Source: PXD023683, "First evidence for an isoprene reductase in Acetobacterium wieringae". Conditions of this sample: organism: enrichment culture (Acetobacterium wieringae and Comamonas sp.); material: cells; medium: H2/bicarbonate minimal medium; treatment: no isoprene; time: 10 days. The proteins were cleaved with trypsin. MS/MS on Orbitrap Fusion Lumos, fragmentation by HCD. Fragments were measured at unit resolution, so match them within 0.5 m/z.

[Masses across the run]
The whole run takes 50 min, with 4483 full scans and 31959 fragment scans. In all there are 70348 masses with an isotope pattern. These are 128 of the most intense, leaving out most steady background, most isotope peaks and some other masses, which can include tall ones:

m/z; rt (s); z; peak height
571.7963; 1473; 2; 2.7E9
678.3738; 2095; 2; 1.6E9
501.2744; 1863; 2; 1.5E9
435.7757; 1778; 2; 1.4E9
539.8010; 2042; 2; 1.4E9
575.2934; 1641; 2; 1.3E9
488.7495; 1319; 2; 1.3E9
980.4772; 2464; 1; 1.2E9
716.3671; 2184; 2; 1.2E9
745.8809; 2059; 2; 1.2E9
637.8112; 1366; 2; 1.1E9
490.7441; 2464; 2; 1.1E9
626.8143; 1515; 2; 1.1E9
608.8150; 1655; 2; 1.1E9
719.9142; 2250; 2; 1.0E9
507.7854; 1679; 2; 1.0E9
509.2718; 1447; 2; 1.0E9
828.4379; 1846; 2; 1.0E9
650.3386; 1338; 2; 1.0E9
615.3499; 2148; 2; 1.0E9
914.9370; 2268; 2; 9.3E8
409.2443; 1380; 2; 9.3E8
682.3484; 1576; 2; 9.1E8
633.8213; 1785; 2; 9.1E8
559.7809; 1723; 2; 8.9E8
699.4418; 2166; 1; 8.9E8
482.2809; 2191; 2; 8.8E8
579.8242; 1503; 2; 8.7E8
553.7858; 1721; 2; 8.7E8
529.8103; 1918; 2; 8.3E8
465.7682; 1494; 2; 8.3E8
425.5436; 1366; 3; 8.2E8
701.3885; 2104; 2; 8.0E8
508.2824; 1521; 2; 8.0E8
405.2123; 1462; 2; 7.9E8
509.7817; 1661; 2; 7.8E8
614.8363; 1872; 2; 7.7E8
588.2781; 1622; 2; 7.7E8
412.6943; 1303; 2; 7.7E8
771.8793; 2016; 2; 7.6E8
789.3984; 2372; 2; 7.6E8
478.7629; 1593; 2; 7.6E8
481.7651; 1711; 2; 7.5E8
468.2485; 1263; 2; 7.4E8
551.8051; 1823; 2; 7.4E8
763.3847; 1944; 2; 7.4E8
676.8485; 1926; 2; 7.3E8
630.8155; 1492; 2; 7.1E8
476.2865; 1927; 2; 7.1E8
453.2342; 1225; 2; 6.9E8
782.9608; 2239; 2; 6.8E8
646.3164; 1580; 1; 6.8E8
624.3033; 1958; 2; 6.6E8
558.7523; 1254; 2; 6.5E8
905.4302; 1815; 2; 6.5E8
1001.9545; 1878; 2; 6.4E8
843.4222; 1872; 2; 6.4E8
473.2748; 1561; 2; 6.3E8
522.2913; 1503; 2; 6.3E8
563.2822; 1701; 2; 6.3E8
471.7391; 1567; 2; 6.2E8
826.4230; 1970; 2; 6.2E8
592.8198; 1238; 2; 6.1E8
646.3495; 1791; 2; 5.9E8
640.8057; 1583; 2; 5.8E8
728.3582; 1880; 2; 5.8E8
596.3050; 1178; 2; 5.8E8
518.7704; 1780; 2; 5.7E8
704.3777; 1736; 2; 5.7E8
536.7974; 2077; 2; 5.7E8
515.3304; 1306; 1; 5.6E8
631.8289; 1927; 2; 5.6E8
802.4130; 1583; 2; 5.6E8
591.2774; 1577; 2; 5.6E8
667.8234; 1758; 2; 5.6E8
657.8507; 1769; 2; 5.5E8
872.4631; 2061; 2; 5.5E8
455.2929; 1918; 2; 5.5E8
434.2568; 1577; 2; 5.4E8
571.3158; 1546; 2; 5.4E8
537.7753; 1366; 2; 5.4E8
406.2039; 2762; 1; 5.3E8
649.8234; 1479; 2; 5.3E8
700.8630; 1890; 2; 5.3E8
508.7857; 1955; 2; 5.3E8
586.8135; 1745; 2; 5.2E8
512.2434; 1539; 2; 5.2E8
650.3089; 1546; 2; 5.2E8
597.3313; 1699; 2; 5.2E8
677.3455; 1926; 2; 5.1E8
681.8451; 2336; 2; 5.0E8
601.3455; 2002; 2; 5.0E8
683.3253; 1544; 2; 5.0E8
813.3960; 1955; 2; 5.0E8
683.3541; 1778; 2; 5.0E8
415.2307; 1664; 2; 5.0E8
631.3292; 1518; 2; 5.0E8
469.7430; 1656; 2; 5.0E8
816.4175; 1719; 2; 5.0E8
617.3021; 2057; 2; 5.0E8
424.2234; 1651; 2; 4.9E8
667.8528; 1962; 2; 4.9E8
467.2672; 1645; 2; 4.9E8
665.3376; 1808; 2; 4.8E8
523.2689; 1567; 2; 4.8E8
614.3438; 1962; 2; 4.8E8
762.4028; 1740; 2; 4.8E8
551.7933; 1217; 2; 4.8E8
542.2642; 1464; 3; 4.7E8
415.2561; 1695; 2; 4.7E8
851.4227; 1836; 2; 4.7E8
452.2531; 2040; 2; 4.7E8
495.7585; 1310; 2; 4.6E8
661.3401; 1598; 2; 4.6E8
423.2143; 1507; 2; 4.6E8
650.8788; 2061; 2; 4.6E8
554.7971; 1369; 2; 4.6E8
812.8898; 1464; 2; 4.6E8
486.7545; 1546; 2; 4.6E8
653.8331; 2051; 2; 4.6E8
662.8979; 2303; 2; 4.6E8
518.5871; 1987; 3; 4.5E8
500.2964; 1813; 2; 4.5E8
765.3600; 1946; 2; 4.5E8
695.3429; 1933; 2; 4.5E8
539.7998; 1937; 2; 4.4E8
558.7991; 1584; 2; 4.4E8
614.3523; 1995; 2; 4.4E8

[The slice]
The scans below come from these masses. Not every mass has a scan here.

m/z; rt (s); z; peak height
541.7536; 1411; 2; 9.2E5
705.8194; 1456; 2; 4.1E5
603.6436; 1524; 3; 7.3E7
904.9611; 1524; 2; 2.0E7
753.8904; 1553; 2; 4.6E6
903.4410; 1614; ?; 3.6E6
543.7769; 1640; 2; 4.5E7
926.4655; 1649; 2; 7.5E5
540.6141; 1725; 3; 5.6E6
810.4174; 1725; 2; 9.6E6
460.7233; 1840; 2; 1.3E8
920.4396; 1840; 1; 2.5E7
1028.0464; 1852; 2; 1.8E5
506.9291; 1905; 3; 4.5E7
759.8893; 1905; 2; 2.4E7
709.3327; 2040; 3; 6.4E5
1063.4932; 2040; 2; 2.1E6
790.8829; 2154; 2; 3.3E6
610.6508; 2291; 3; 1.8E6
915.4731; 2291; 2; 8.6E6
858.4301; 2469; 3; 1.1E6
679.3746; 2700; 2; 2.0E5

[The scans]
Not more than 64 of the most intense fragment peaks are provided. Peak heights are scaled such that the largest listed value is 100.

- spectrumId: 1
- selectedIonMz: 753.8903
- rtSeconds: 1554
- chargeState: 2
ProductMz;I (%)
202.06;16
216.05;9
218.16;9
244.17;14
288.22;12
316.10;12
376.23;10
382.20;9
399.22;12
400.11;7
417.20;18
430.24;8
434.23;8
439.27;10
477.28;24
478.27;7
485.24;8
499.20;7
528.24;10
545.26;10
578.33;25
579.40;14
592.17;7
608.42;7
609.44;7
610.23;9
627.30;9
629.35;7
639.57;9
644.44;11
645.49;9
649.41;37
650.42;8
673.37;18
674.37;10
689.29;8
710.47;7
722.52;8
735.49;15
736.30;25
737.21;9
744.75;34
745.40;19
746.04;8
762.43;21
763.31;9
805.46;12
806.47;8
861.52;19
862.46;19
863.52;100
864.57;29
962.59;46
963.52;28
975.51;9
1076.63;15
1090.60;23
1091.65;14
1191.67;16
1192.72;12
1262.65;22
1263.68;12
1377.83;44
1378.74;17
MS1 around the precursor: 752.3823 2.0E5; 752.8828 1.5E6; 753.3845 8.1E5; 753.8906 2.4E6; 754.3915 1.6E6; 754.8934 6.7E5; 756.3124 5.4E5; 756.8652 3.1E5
Labelled peaks: 218.16 (y2 +AK), 376.23 (y4 +GT), 477.28 (y5 +T), 578.33 (y6 +T), 649.41 (y7 +A), 762.43 (y8 +I), 863.52 (y9 +T), 962.59 (y10 +V), 1090.60 (y11 +Q), 1191.67 (y12 +T), 202.06 (b2 +NS), 316.10 (b3 +N), 417.20 (b4 +T), 545.26 (b5 +Q), 399.22 (b4-18), 528.24 (b5-17), 627.30 (b6-17), 288.22 (a3), 644.44 (b6 or y13-18^2), 744.75 (p-18^2), 478.27 (y5 iso1), 650.42 (y7 iso1), 763.31 (y8 iso1), 864.57 (y9 iso1), 963.52 (y10 iso1), 1091.65 (y11 iso1), 1192.72 (y12 iso1)
Candidate: NSNTQVTIATTGTAK
Conf.: confident, 99%

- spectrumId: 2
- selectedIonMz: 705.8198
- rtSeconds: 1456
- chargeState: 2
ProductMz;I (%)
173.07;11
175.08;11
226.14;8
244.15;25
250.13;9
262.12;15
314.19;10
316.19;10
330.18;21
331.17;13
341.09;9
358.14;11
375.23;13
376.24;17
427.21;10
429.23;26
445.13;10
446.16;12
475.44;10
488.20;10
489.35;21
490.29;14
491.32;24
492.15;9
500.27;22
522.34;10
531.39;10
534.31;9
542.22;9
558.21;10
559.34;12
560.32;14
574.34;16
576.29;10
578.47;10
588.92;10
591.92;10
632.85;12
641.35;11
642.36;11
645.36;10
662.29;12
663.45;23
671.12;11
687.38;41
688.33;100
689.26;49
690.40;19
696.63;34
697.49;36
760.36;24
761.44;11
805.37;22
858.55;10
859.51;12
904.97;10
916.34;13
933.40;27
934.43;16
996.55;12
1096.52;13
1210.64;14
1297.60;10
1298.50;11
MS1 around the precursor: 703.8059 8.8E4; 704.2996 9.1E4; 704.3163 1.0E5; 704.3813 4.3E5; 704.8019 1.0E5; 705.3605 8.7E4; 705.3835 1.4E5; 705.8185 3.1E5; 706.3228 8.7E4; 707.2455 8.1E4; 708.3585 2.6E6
Labelled peaks: 244.15 (y2 +PK), 358.14 (y3 +N), 489.35 (y4 +M), 576.29 (y5 +S), 805.37 (y7 +N[+0.9840]N), 933.40 (y8 +Q), 1096.52 (y9 +Y), 1210.64 (y10 +N), 1297.60 (y11 +S), 226.14 (y2-18), 558.21 (y5-18), 559.34 (y5-17), 173.07 (a2), 578.47 (a5), 696.63 (p-18^2), 934.43 (y8 iso1)
Candidate: ISNYQN[+0.9840]NSMNPK
Conf.: probable, 90%
Could also be: ISNYQNN[+0.9840]SMNPK [unlikely, 10%]
Same sequence; the site is what is uncertain.

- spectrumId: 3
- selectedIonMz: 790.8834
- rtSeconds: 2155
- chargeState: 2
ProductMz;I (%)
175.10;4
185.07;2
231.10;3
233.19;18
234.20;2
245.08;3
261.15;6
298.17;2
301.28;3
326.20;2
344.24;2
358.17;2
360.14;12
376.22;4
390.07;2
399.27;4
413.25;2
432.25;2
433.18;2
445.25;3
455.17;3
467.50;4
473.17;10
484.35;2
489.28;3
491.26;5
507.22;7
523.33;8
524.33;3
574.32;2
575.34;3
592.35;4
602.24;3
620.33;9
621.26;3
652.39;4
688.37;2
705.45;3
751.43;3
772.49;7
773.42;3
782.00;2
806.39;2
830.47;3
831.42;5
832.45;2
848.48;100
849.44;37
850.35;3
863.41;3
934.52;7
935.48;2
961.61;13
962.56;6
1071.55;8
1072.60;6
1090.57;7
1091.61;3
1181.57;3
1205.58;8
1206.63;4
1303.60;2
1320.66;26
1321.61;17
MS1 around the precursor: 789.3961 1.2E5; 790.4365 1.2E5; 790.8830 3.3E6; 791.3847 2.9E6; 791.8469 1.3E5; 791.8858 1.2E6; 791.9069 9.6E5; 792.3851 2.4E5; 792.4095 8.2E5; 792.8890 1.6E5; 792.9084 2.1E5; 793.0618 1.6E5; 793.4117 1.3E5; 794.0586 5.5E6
Labelled peaks: 175.10 (y1 +R), 523.33 (y4 +SFN), 652.39 (y5 +E), 751.43 (y6 +V), 848.48 (y7 +P), 961.61 (y8 +I), 1090.57 (y9 +E), 1205.58 (y10 +D), 1320.66 (y11 +D), 261.15 (b2 +FI), 376.22 (b3 +D), 491.26 (b4 +D), 620.33 (b5 +E), 831.42 (y7-17), 1303.60 (y11-17), 358.17 (b3-18), 473.17 (b4-18), 602.24 (b5-18), 233.19 (a2), 592.35 (a5), 782.00 (p-18^2), 524.33 (y4 iso1), 621.26 (b5 iso1), 832.45 (y7-17 iso1), 849.44 (y7 iso1), 962.56 (y8 iso1), 1091.61 (y9 iso1), 1206.63 (y10 iso1), 1321.61 (y11 iso1)
Candidate: FIDDEIPVESFNR
Conf.: confident, 99%

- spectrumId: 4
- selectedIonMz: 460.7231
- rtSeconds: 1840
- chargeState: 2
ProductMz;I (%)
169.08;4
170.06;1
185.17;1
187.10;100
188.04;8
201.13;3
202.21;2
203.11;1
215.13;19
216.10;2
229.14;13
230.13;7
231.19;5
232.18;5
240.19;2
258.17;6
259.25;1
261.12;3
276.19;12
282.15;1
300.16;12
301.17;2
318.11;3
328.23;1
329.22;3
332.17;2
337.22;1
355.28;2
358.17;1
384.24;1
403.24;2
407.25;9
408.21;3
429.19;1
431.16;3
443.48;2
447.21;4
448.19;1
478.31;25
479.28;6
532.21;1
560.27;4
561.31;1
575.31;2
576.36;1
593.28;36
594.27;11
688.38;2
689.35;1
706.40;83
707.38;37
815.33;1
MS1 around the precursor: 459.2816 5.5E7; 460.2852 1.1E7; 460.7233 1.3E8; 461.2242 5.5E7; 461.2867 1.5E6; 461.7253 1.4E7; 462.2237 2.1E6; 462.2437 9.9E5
Labelled peaks: 276.19 (y2 +EK), 407.25 (y3 +M), 478.31 (y4 +A), 593.28 (y5 +D), 706.40 (y6 +L), 215.13 (b2 +DV), 258.17 (y2-18), 688.38 (y6-18), 187.10 (a2), 300.16 (a3), 408.21 (y3 iso1), 479.28 (y4 iso1), 594.27 (y5 iso1), 707.38 (y6 iso1)
Candidate: DVLDAMEK
Conf.: confident, 99%

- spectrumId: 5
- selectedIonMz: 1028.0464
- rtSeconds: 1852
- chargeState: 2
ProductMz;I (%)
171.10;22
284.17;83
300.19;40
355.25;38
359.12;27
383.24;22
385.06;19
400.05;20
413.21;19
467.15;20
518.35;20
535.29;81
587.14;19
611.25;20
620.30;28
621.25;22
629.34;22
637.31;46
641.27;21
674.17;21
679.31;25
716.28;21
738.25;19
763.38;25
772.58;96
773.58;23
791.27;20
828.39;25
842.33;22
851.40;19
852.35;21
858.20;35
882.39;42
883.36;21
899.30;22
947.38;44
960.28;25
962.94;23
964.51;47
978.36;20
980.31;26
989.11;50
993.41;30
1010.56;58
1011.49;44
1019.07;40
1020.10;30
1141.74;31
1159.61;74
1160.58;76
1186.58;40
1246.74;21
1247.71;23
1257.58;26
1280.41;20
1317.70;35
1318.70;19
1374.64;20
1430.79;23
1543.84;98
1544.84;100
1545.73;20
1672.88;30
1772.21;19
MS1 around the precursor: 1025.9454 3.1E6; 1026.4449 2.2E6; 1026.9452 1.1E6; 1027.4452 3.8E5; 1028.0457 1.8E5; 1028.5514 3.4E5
Labelled peaks: 535.29 (y5), 763.38 (y8 +GGN), 1159.61 (y12), 1246.74 (y13 +S), 1317.70 (y14 +A), 1543.84 (y16 +PE), 772.58 (y16^2), 1672.88 (y17 +E), 383.24 (b4), 993.41 (b10), 518.35 (y5-17), 355.25 (a4), 284.17 (y2 or b3), 1019.07 (p-18^2), 1318.70 (y14 iso1), 1544.84 (y16 iso1)
Candidate: IVAVEPEASPVLSGGNPGPHK
Conf.: confident, 99%

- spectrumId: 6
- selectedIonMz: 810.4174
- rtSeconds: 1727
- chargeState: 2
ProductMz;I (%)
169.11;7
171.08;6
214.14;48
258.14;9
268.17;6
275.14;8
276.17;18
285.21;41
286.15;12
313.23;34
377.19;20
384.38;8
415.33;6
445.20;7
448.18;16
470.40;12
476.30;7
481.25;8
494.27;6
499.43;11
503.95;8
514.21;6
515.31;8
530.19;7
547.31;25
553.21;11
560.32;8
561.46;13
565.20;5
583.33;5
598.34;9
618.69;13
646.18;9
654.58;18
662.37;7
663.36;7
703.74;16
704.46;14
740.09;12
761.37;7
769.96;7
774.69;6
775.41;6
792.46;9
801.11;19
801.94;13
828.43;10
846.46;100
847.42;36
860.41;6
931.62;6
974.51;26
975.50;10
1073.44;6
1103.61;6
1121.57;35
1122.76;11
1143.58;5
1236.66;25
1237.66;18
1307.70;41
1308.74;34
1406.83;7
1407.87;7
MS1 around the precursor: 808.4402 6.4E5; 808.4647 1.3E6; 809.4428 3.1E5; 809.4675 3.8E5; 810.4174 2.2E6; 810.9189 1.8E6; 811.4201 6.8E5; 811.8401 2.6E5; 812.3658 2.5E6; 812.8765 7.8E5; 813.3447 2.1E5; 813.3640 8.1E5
Labelled peaks: 276.17 (y2 +EK), 377.19 (y3 +T), 448.18 (y4 +A), 547.31 (y5 +V), 662.37 (y6 +D), 846.46 (y8 +PS), 974.51 (y9 +K), 1121.57 (y10 +F), 561.46 (y10^2), 1236.66 (y11 +D), 618.69 (y11^2), 1307.70 (y12 +A), 654.58 (y12^2), 1406.83 (y13 +V), 703.74 (y13^2), 214.14 (b3 +AAA), 313.23 (b4 +V), 384.38 (b5 +A), 499.43 (b6 +D), 1073.44 (b11), 258.14 (y2-18), 828.43 (y8-18), 1103.61 (y10-18), 481.25 (b6-18), 285.21 (a4), 847.42 (y8 iso1), 975.50 (y9 iso1), 1122.76 (y10 iso1), 1237.66 (y11 iso1), 1308.74 (y12 iso1), 1407.87 (y13 iso1)
Candidate: AAAVADFKPSDVATEK
Conf.: confident, 99%

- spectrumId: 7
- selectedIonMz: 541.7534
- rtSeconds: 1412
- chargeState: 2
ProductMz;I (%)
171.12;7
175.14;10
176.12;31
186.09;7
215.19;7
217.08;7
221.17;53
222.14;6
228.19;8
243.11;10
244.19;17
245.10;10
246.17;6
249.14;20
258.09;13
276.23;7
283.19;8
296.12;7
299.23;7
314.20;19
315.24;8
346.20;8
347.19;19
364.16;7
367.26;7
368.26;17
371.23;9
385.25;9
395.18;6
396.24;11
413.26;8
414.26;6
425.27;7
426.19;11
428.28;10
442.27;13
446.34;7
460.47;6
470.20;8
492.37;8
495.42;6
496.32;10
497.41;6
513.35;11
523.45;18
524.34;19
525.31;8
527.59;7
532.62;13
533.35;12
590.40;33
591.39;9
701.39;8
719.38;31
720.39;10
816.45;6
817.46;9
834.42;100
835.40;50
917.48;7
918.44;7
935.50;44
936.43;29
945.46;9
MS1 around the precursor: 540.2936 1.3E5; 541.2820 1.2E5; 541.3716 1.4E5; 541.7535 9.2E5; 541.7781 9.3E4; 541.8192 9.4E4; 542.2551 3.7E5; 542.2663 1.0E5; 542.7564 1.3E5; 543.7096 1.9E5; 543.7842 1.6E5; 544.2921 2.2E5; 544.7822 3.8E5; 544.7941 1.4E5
Labelled peaks: 276.23 (y2 +EK), 347.19 (y3 +A), 446.34 (y4 +V), 533.35 (y5 +S), 590.40 (y6 +G), 719.38 (y7 +E), 834.42 (y8 +D), 935.50 (y9 +T), 249.14 (b2 +FT), 364.16 (b3 +D), 428.28 (y4-18), 701.39 (y7-18), 816.45 (y8-18), 917.48 (y9-18), 346.20 (b3-18), 221.17 (a2), 591.39 (y6 iso1), 720.39 (y7 iso1), 835.40 (y8 iso1)
Candidate: FTDEGSVAEK
Conf.: confident, 99%

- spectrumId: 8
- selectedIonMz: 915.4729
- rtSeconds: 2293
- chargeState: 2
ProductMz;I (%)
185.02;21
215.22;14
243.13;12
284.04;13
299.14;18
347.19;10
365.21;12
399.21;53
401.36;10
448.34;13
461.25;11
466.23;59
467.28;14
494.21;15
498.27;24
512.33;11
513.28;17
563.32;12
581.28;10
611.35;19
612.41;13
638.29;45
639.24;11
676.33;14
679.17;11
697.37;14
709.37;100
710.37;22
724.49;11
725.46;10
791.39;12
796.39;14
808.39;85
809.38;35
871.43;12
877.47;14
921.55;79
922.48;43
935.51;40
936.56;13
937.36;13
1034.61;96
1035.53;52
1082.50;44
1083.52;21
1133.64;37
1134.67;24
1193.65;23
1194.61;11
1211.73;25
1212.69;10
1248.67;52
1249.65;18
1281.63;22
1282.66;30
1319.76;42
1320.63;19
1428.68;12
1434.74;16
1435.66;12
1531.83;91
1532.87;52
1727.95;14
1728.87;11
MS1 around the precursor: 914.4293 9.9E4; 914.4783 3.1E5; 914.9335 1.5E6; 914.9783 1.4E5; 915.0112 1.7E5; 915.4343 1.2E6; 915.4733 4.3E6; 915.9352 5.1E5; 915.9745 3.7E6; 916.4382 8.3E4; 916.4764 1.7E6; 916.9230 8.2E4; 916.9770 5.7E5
Labelled peaks: 466.23 (y4), 581.28 (y5 +D), 638.29 (y6 +G), 709.37 (y7 +A), 808.39 (y8 +V), 921.55 (y9 +L), 461.25 (y9^2), 1034.61 (y10 +L), 1133.64 (y11 +V), 1248.67 (y12 +D), 1319.76 (y13 +A), 1434.74 (y14 +D), 1531.83 (y15 +P), 185.02 (b2 +LA), 299.14 (b3 +N), 697.37 (b7), 796.39 (b8 +V), 448.34 (y4-18), 563.32 (y5-18), 791.39 (y8-17), 494.21 (b5-17), 467.28 (y4 iso1), 639.24 (y6 iso1), 710.37 (y7 iso1), 809.38 (y8 iso1), 922.48 (y9 iso1), 1035.53 (y10 iso1), 1134.67 (y11 iso1), 1320.63 (y13 iso1), 1435.66 (y14 iso1), 1532.87 (y15 iso1)
Candidate: LANPDADVLLVAGDGSFR
Conf.: confident, 99%

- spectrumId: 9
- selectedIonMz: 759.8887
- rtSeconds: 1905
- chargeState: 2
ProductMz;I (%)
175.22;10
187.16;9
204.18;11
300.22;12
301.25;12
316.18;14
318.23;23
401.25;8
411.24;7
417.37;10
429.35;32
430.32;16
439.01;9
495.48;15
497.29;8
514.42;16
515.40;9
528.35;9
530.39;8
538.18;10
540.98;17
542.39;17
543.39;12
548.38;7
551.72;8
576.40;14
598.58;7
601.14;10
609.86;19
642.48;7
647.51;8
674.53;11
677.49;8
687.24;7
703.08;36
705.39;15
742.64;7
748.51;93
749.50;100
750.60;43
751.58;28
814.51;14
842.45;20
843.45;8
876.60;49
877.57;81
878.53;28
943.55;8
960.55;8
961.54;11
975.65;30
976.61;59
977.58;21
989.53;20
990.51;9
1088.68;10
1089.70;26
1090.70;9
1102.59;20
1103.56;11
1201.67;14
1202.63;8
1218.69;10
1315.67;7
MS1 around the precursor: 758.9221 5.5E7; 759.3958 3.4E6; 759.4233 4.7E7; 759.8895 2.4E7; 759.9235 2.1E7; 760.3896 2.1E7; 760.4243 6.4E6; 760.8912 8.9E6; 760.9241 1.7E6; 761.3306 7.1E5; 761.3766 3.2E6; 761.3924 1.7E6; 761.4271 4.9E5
Labelled peaks: 204.18 (y2 +GK), 318.23 (y3 +N), 417.37 (y4 +V), 530.39 (y5 +L), 677.49 (y6 +F), 814.51 (y7 +H), 943.55 (y8 +E), 540.98 (y9^2 +H), 598.58 (y10^2 +D), 576.40 (b5), 705.39 (b6 +E), 842.45 (b7 +H), 989.53 (b8 +F), 495.48 (b8^2), 1102.59 (b9 +L), 1201.67 (b10 +V), 1315.67 (b11 +N), 187.16 (y2-17), 300.22 (y3-18), 301.25 (y3-17), 411.24 (a4), 548.38 (a5), 961.54 (a8), 843.45 (b7 iso1), 990.51 (b8 iso1), 1103.56 (b9 iso1), 1202.63 (b10 iso1)
Candidate: [-17.0265]-QLVDHEHFLVNGK
Conf.: confident, 99%

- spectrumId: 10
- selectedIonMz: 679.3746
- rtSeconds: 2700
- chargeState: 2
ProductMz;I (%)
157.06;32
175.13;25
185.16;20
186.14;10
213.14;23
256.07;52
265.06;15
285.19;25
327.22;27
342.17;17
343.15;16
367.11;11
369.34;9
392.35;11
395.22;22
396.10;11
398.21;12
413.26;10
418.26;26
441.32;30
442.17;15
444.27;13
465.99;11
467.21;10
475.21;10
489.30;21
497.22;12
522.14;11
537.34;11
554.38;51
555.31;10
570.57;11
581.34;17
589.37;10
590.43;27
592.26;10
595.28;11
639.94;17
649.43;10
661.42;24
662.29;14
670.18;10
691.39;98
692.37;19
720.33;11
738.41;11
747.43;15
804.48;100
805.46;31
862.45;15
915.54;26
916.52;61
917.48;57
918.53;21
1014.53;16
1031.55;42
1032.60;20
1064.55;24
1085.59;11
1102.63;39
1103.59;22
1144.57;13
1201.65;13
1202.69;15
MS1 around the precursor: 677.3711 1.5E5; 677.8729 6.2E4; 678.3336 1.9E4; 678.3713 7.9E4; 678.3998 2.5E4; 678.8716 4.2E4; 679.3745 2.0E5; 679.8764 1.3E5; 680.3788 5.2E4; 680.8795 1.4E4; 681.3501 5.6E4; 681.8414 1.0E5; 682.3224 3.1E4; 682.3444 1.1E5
Labelled peaks: 175.13 (y1 +R), 418.26 (y4 +GAD), 489.30 (y5 +A), 590.43 (y6 +T), 691.39 (y7 +T), 804.48 (y8 +L), 1031.55 (y10 +NL), 1102.63 (y11 +A), 1201.65 (y12 +V), 157.06 (b1 +[+43.0058]-L), 256.07 (b2 +V), 327.22 (b3 +A), 441.32 (b4 +N), 554.38 (b5 +L), 1014.53 (y10-17), 1085.59 (y11-17), 537.34 (b5-17), 649.43 (b6-18), 413.26 (a4), 555.31 (b5 iso1), 692.37 (y7 iso1), 805.46 (y8 iso1), 1032.60 (y10 iso1), 1103.59 (y11 iso1)
Candidate: [+43.0058]-LVANLLTTAGADR
Conf.: probable, 85%
Could also be: something else [unlikely, 15%]

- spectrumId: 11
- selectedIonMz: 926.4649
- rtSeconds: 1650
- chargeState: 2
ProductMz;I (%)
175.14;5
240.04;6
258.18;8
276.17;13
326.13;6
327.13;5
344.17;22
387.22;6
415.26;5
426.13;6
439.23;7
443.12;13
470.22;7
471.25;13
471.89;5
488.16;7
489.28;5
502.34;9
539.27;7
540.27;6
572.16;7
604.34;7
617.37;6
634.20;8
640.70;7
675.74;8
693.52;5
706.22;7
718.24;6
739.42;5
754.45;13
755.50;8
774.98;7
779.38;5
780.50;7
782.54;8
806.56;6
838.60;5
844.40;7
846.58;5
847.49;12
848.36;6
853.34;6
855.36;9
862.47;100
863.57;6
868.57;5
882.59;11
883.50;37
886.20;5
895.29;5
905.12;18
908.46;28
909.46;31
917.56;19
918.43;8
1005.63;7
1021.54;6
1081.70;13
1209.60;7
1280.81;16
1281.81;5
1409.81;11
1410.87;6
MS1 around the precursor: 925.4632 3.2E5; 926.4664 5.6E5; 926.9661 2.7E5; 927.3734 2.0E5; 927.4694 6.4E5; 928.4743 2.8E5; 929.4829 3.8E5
Labelled peaks: 276.17 (y2 +EK), 502.34 (y4 +II), 617.37 (y5 +D), 754.45 (y6 +H), 882.59 (y7 +K), 1081.70 (y9 +AQ), 1209.60 (y10 +Q), 1280.81 (y11 +A), 1409.81 (y12 +E), 847.49 (y15^2 +ANV), 344.17 (b3 +[+43.0058]-DAN), 443.12 (b4 +V), 572.16 (b5 +E), 258.18 (y2-18), 326.13 (b3-18), 426.13 (b4-17), 415.26 (a4), 917.56 (p-18^2), 755.50 (y6 iso1), 1281.81 (y11 iso1), 1410.87 (y12 iso1)
Candidate: [+43.0058]-DANVEAQAQKHDIIEK
Conf.: likely, 80%
Could also be: something else [unlikely, 20%]

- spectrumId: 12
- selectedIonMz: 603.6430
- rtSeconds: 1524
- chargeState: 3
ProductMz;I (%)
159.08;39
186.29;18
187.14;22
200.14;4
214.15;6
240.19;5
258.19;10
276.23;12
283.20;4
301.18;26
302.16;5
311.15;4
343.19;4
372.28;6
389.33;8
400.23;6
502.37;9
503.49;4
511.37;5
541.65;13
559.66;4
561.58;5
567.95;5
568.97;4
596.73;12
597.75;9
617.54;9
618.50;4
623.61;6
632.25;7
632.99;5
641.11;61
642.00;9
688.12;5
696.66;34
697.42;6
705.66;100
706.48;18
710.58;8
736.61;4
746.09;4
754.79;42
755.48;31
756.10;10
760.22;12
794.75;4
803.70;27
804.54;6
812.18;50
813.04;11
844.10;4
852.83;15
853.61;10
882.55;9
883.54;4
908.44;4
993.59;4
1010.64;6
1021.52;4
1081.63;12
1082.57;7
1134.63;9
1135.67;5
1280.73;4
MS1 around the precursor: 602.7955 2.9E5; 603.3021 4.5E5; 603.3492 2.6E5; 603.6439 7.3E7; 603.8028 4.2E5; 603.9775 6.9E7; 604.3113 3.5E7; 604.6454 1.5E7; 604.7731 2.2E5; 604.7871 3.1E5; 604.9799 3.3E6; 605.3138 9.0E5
Labelled peaks: 276.23 (y2 +EK), 389.33 (y3 +I), 502.37 (y4 +I), 617.54 (y5 +D), 882.55 (y7 +KH), 1010.64 (y8 +Q), 1081.63 (y9 +A), 1280.73 (y11 +AQ), 641.11 (y11^2), 705.66 (y12^2 +E), 754.79 (y13^2 +V), 812.18 (y14^2 +N), 187.14 (b2 +DA), 301.18 (b3 +N), 400.23 (b4 +V), 258.19 (y2-18), 993.59 (y8-17), 696.66 (y12-18^2), 746.09 (y13-18^2), 283.20 (b3-18), 511.37 (b5-18), 159.08 (a2), 541.65 (y9^2 or y14^3), 596.73 (b11^2 or y10-18^2), 618.50 (y5 iso1), 883.54 (y7 iso1), 1082.57 (y9 iso1)
Candidate: DANVEAQAQKHDIIEK
Conf.: confident, 99%

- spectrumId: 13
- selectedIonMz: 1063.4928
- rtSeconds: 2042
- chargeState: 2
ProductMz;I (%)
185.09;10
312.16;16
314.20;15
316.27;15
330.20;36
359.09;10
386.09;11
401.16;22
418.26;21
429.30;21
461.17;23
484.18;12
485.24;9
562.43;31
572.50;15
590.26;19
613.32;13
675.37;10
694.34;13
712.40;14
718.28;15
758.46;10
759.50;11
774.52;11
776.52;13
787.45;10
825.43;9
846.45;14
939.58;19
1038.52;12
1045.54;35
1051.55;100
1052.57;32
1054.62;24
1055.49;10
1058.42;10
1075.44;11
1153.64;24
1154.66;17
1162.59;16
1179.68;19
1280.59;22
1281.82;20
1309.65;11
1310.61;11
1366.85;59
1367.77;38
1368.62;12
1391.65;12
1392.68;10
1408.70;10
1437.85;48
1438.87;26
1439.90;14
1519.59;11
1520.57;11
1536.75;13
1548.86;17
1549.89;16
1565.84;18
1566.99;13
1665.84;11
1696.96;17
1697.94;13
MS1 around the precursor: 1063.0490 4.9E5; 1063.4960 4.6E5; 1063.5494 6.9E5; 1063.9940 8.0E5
Labelled peaks: 418.26 (y4), 694.34 (y6 +FE), 825.43 (y7 +M), 1051.55 (y9 +PE), 1179.68 (y10 +Q), 1280.59 (y11 +T), 1408.70 (y12 +Q), 1536.75 (y13 +Q), 1665.84 (y14 +E), 185.09 (b2 +PS), 461.17 (b4 +FE), 590.26 (b5 +E), 718.28 (b6 +Q), 846.45 (b7 +Q), 1075.44 (b9 +TQ), 401.16 (y4-17), 1162.59 (y10-17), 1391.65 (y12-17), 314.20 (b3-18), 1058.42 (b9-17), 1054.62 (p-18^2), 1052.57 (y9 iso1), 1392.68 (y12-17 iso1)
Candidate: PSFEEQQTQPEMFETGIK
Conf.: confident, 99%

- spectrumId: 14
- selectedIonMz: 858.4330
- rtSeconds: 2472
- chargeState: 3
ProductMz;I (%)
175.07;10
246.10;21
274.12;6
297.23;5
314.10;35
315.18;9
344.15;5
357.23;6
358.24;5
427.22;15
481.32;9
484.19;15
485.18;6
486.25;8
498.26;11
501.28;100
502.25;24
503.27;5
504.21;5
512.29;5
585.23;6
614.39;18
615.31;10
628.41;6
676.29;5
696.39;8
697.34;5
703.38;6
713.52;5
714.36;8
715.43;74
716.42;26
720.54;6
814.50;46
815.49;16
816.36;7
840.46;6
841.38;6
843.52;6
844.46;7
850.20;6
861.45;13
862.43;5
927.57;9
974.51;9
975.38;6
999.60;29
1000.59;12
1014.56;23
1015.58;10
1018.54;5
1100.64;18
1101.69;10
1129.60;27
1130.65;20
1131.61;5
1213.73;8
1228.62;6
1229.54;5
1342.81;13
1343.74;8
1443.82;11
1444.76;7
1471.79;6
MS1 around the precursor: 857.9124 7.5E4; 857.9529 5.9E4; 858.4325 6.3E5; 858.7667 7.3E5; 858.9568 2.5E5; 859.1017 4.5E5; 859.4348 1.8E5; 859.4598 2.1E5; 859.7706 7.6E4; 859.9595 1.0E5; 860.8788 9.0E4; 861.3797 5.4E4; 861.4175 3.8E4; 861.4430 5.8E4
Labelled peaks: 175.07 (y1 +R), 501.28 (y4 +PND), 614.39 (y5 +I), 715.43 (y6 +T), 814.50 (y7 +V), 927.57 (y8 +L), 1014.56 (y9 +S), 1129.60 (y10 +D), 1228.62 (y11 +V), 1342.81 (y12 +N), 1471.79 (y13 +E), 314.10 (b3 +NAQ), 427.22 (b4 +I), 498.26 (b5 +A), 585.23 (b6 +S), 714.36 (b7 +E), 861.45 (b8 +F), 974.51 (b9 +L), 1444.76 (b13), 484.19 (y4-17), 297.23 (b3-17), 481.32 (b5-17), 696.39 (b7-18), 843.52 (b8-18), 844.46 (b8-17), 485.18 (y4-17 iso1), 502.25 (y4 iso1), 615.31 (y5 iso1), 716.42 (y6 iso1), 815.49 (y7 iso1), 862.43 (b8 iso1), 975.38 (b9 iso1), 1015.58 (y9 iso1), 1229.54 (y11 iso1), 1343.74 (y12 iso1)
Candidate: NAQIASEFLQENVDSLVTIPNDR
Conf.: confident, 99%

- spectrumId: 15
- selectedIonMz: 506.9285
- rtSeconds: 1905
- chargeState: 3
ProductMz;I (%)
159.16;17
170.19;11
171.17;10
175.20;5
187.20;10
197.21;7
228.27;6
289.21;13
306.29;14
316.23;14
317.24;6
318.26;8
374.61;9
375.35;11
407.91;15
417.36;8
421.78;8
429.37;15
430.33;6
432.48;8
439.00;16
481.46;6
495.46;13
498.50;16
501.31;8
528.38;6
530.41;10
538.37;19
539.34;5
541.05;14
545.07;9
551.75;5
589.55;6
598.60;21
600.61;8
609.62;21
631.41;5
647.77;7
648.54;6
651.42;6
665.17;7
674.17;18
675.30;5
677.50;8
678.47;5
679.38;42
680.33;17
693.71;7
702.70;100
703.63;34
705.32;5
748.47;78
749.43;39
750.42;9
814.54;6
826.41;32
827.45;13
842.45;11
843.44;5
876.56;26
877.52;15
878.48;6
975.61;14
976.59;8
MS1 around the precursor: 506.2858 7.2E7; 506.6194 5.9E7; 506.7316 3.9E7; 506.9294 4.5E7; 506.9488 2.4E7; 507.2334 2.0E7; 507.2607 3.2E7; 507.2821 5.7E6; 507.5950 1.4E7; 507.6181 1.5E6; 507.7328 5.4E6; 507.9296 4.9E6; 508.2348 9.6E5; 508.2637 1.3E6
Same neutral mass as scan 9, in a different charge state and at about the same time. Recurring here: scan 9's b8^2, y3, y4, y5, y6, y7, y9^2 and y10^2.
Labelled peaks: 318.26 (y3 +NGK), 417.36 (y4 +V), 530.41 (y5 +L), 677.50 (y6 +F), 814.54 (y7 +H), 407.91 (y7^2), 541.05 (y9^2 +HE), 598.60 (y10^2 +D), 647.77 (y11^2 +V), 705.32 (b6), 842.45 (b7 +H), 421.78 (b7^2), 495.46 (b8^2 +F), 551.75 (b9^2 +L), 187.20 (y2-17), 197.21 (a2), 501.31 (p-18^3), 843.44 (b7 iso1)
Candidate: [-17.0265]-QLVDHEHFLVNGK
Conf.: confident, 99%

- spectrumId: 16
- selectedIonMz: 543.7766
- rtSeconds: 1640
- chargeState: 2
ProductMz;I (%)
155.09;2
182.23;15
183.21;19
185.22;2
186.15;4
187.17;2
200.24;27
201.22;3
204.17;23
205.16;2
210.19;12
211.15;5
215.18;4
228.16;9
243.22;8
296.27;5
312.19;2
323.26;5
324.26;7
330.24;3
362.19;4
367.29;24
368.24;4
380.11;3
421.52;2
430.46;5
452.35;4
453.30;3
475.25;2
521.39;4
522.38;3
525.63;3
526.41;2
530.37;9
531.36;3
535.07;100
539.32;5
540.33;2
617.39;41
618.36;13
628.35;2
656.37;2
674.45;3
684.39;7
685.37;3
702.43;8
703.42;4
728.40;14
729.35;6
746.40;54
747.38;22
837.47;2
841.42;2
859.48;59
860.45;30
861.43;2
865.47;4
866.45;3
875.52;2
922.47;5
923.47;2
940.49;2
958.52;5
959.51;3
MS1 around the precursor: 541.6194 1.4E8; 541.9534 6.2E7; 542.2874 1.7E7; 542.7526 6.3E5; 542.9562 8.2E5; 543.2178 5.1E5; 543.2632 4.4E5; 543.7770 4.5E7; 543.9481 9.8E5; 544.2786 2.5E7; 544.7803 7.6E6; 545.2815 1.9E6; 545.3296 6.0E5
Labelled peaks: 204.17 (y2 +GK), 367.29 (y3 +Y), 530.37 (y4 +Y), 617.39 (y5 +S), 746.40 (y6 +E), 859.48 (y7 +I), 958.52 (y8 +V), 228.16 (b2 +QV), 186.15 (y2-18), 728.40 (y6-18), 210.19 (b2-18), 323.26 (b3-18), 324.26 (b3-17), 452.35 (b4-18), 539.32 (b5-18), 702.43 (b6-18), 865.47 (b7-18), 922.47 (b8-18), 200.24 (a2), 535.07 (p-18^2), 368.24 (y3 iso1), 531.36 (y4 iso1), 618.36 (y5 iso1), 747.38 (y6 iso1), 860.45 (y7 iso1), 959.51 (y8 iso1)
Candidate: QVIESYYGK
Conf.: confident, 99%

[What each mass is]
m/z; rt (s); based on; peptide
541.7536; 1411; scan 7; FTDEGSVAEK
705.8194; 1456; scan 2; ISNYQN[+0.9840]NSMNPK (site uncertain)
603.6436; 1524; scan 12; DANVEAQAQKHDIIEK
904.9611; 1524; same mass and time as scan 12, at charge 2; DANVEAQAQKHDIIEK
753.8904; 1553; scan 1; NSNTQVTIATTGTAK
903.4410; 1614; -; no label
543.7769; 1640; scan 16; QVIESYYGK
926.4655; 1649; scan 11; [+43.0058]-DANVEAQAQKHDIIEK (uncertain)
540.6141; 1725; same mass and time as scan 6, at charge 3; AAAVADFKPSDVATEK
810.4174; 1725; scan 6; AAAVADFKPSDVATEK
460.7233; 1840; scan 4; DVLDAMEK
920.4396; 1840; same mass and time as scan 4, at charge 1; DVLDAMEK
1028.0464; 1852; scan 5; IVAVEPEASPVLSGGNPGPHK
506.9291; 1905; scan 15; [-17.0265]-QLVDHEHFLVNGK
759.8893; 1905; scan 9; [-17.0265]-QLVDHEHFLVNGK
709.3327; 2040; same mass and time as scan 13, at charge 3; PSFEEQQTQPEMFETGIK
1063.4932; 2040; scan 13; PSFEEQQTQPEMFETGIK
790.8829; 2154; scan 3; FIDDEIPVESFNR
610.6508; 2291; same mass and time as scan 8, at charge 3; LANPDADVLLVAGDGSFR
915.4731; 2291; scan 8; LANPDADVLLVAGDGSFR
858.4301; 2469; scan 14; NAQIASEFLQENVDSLVTIPNDR
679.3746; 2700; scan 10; [+43.0058]-LVANLLTTAGADR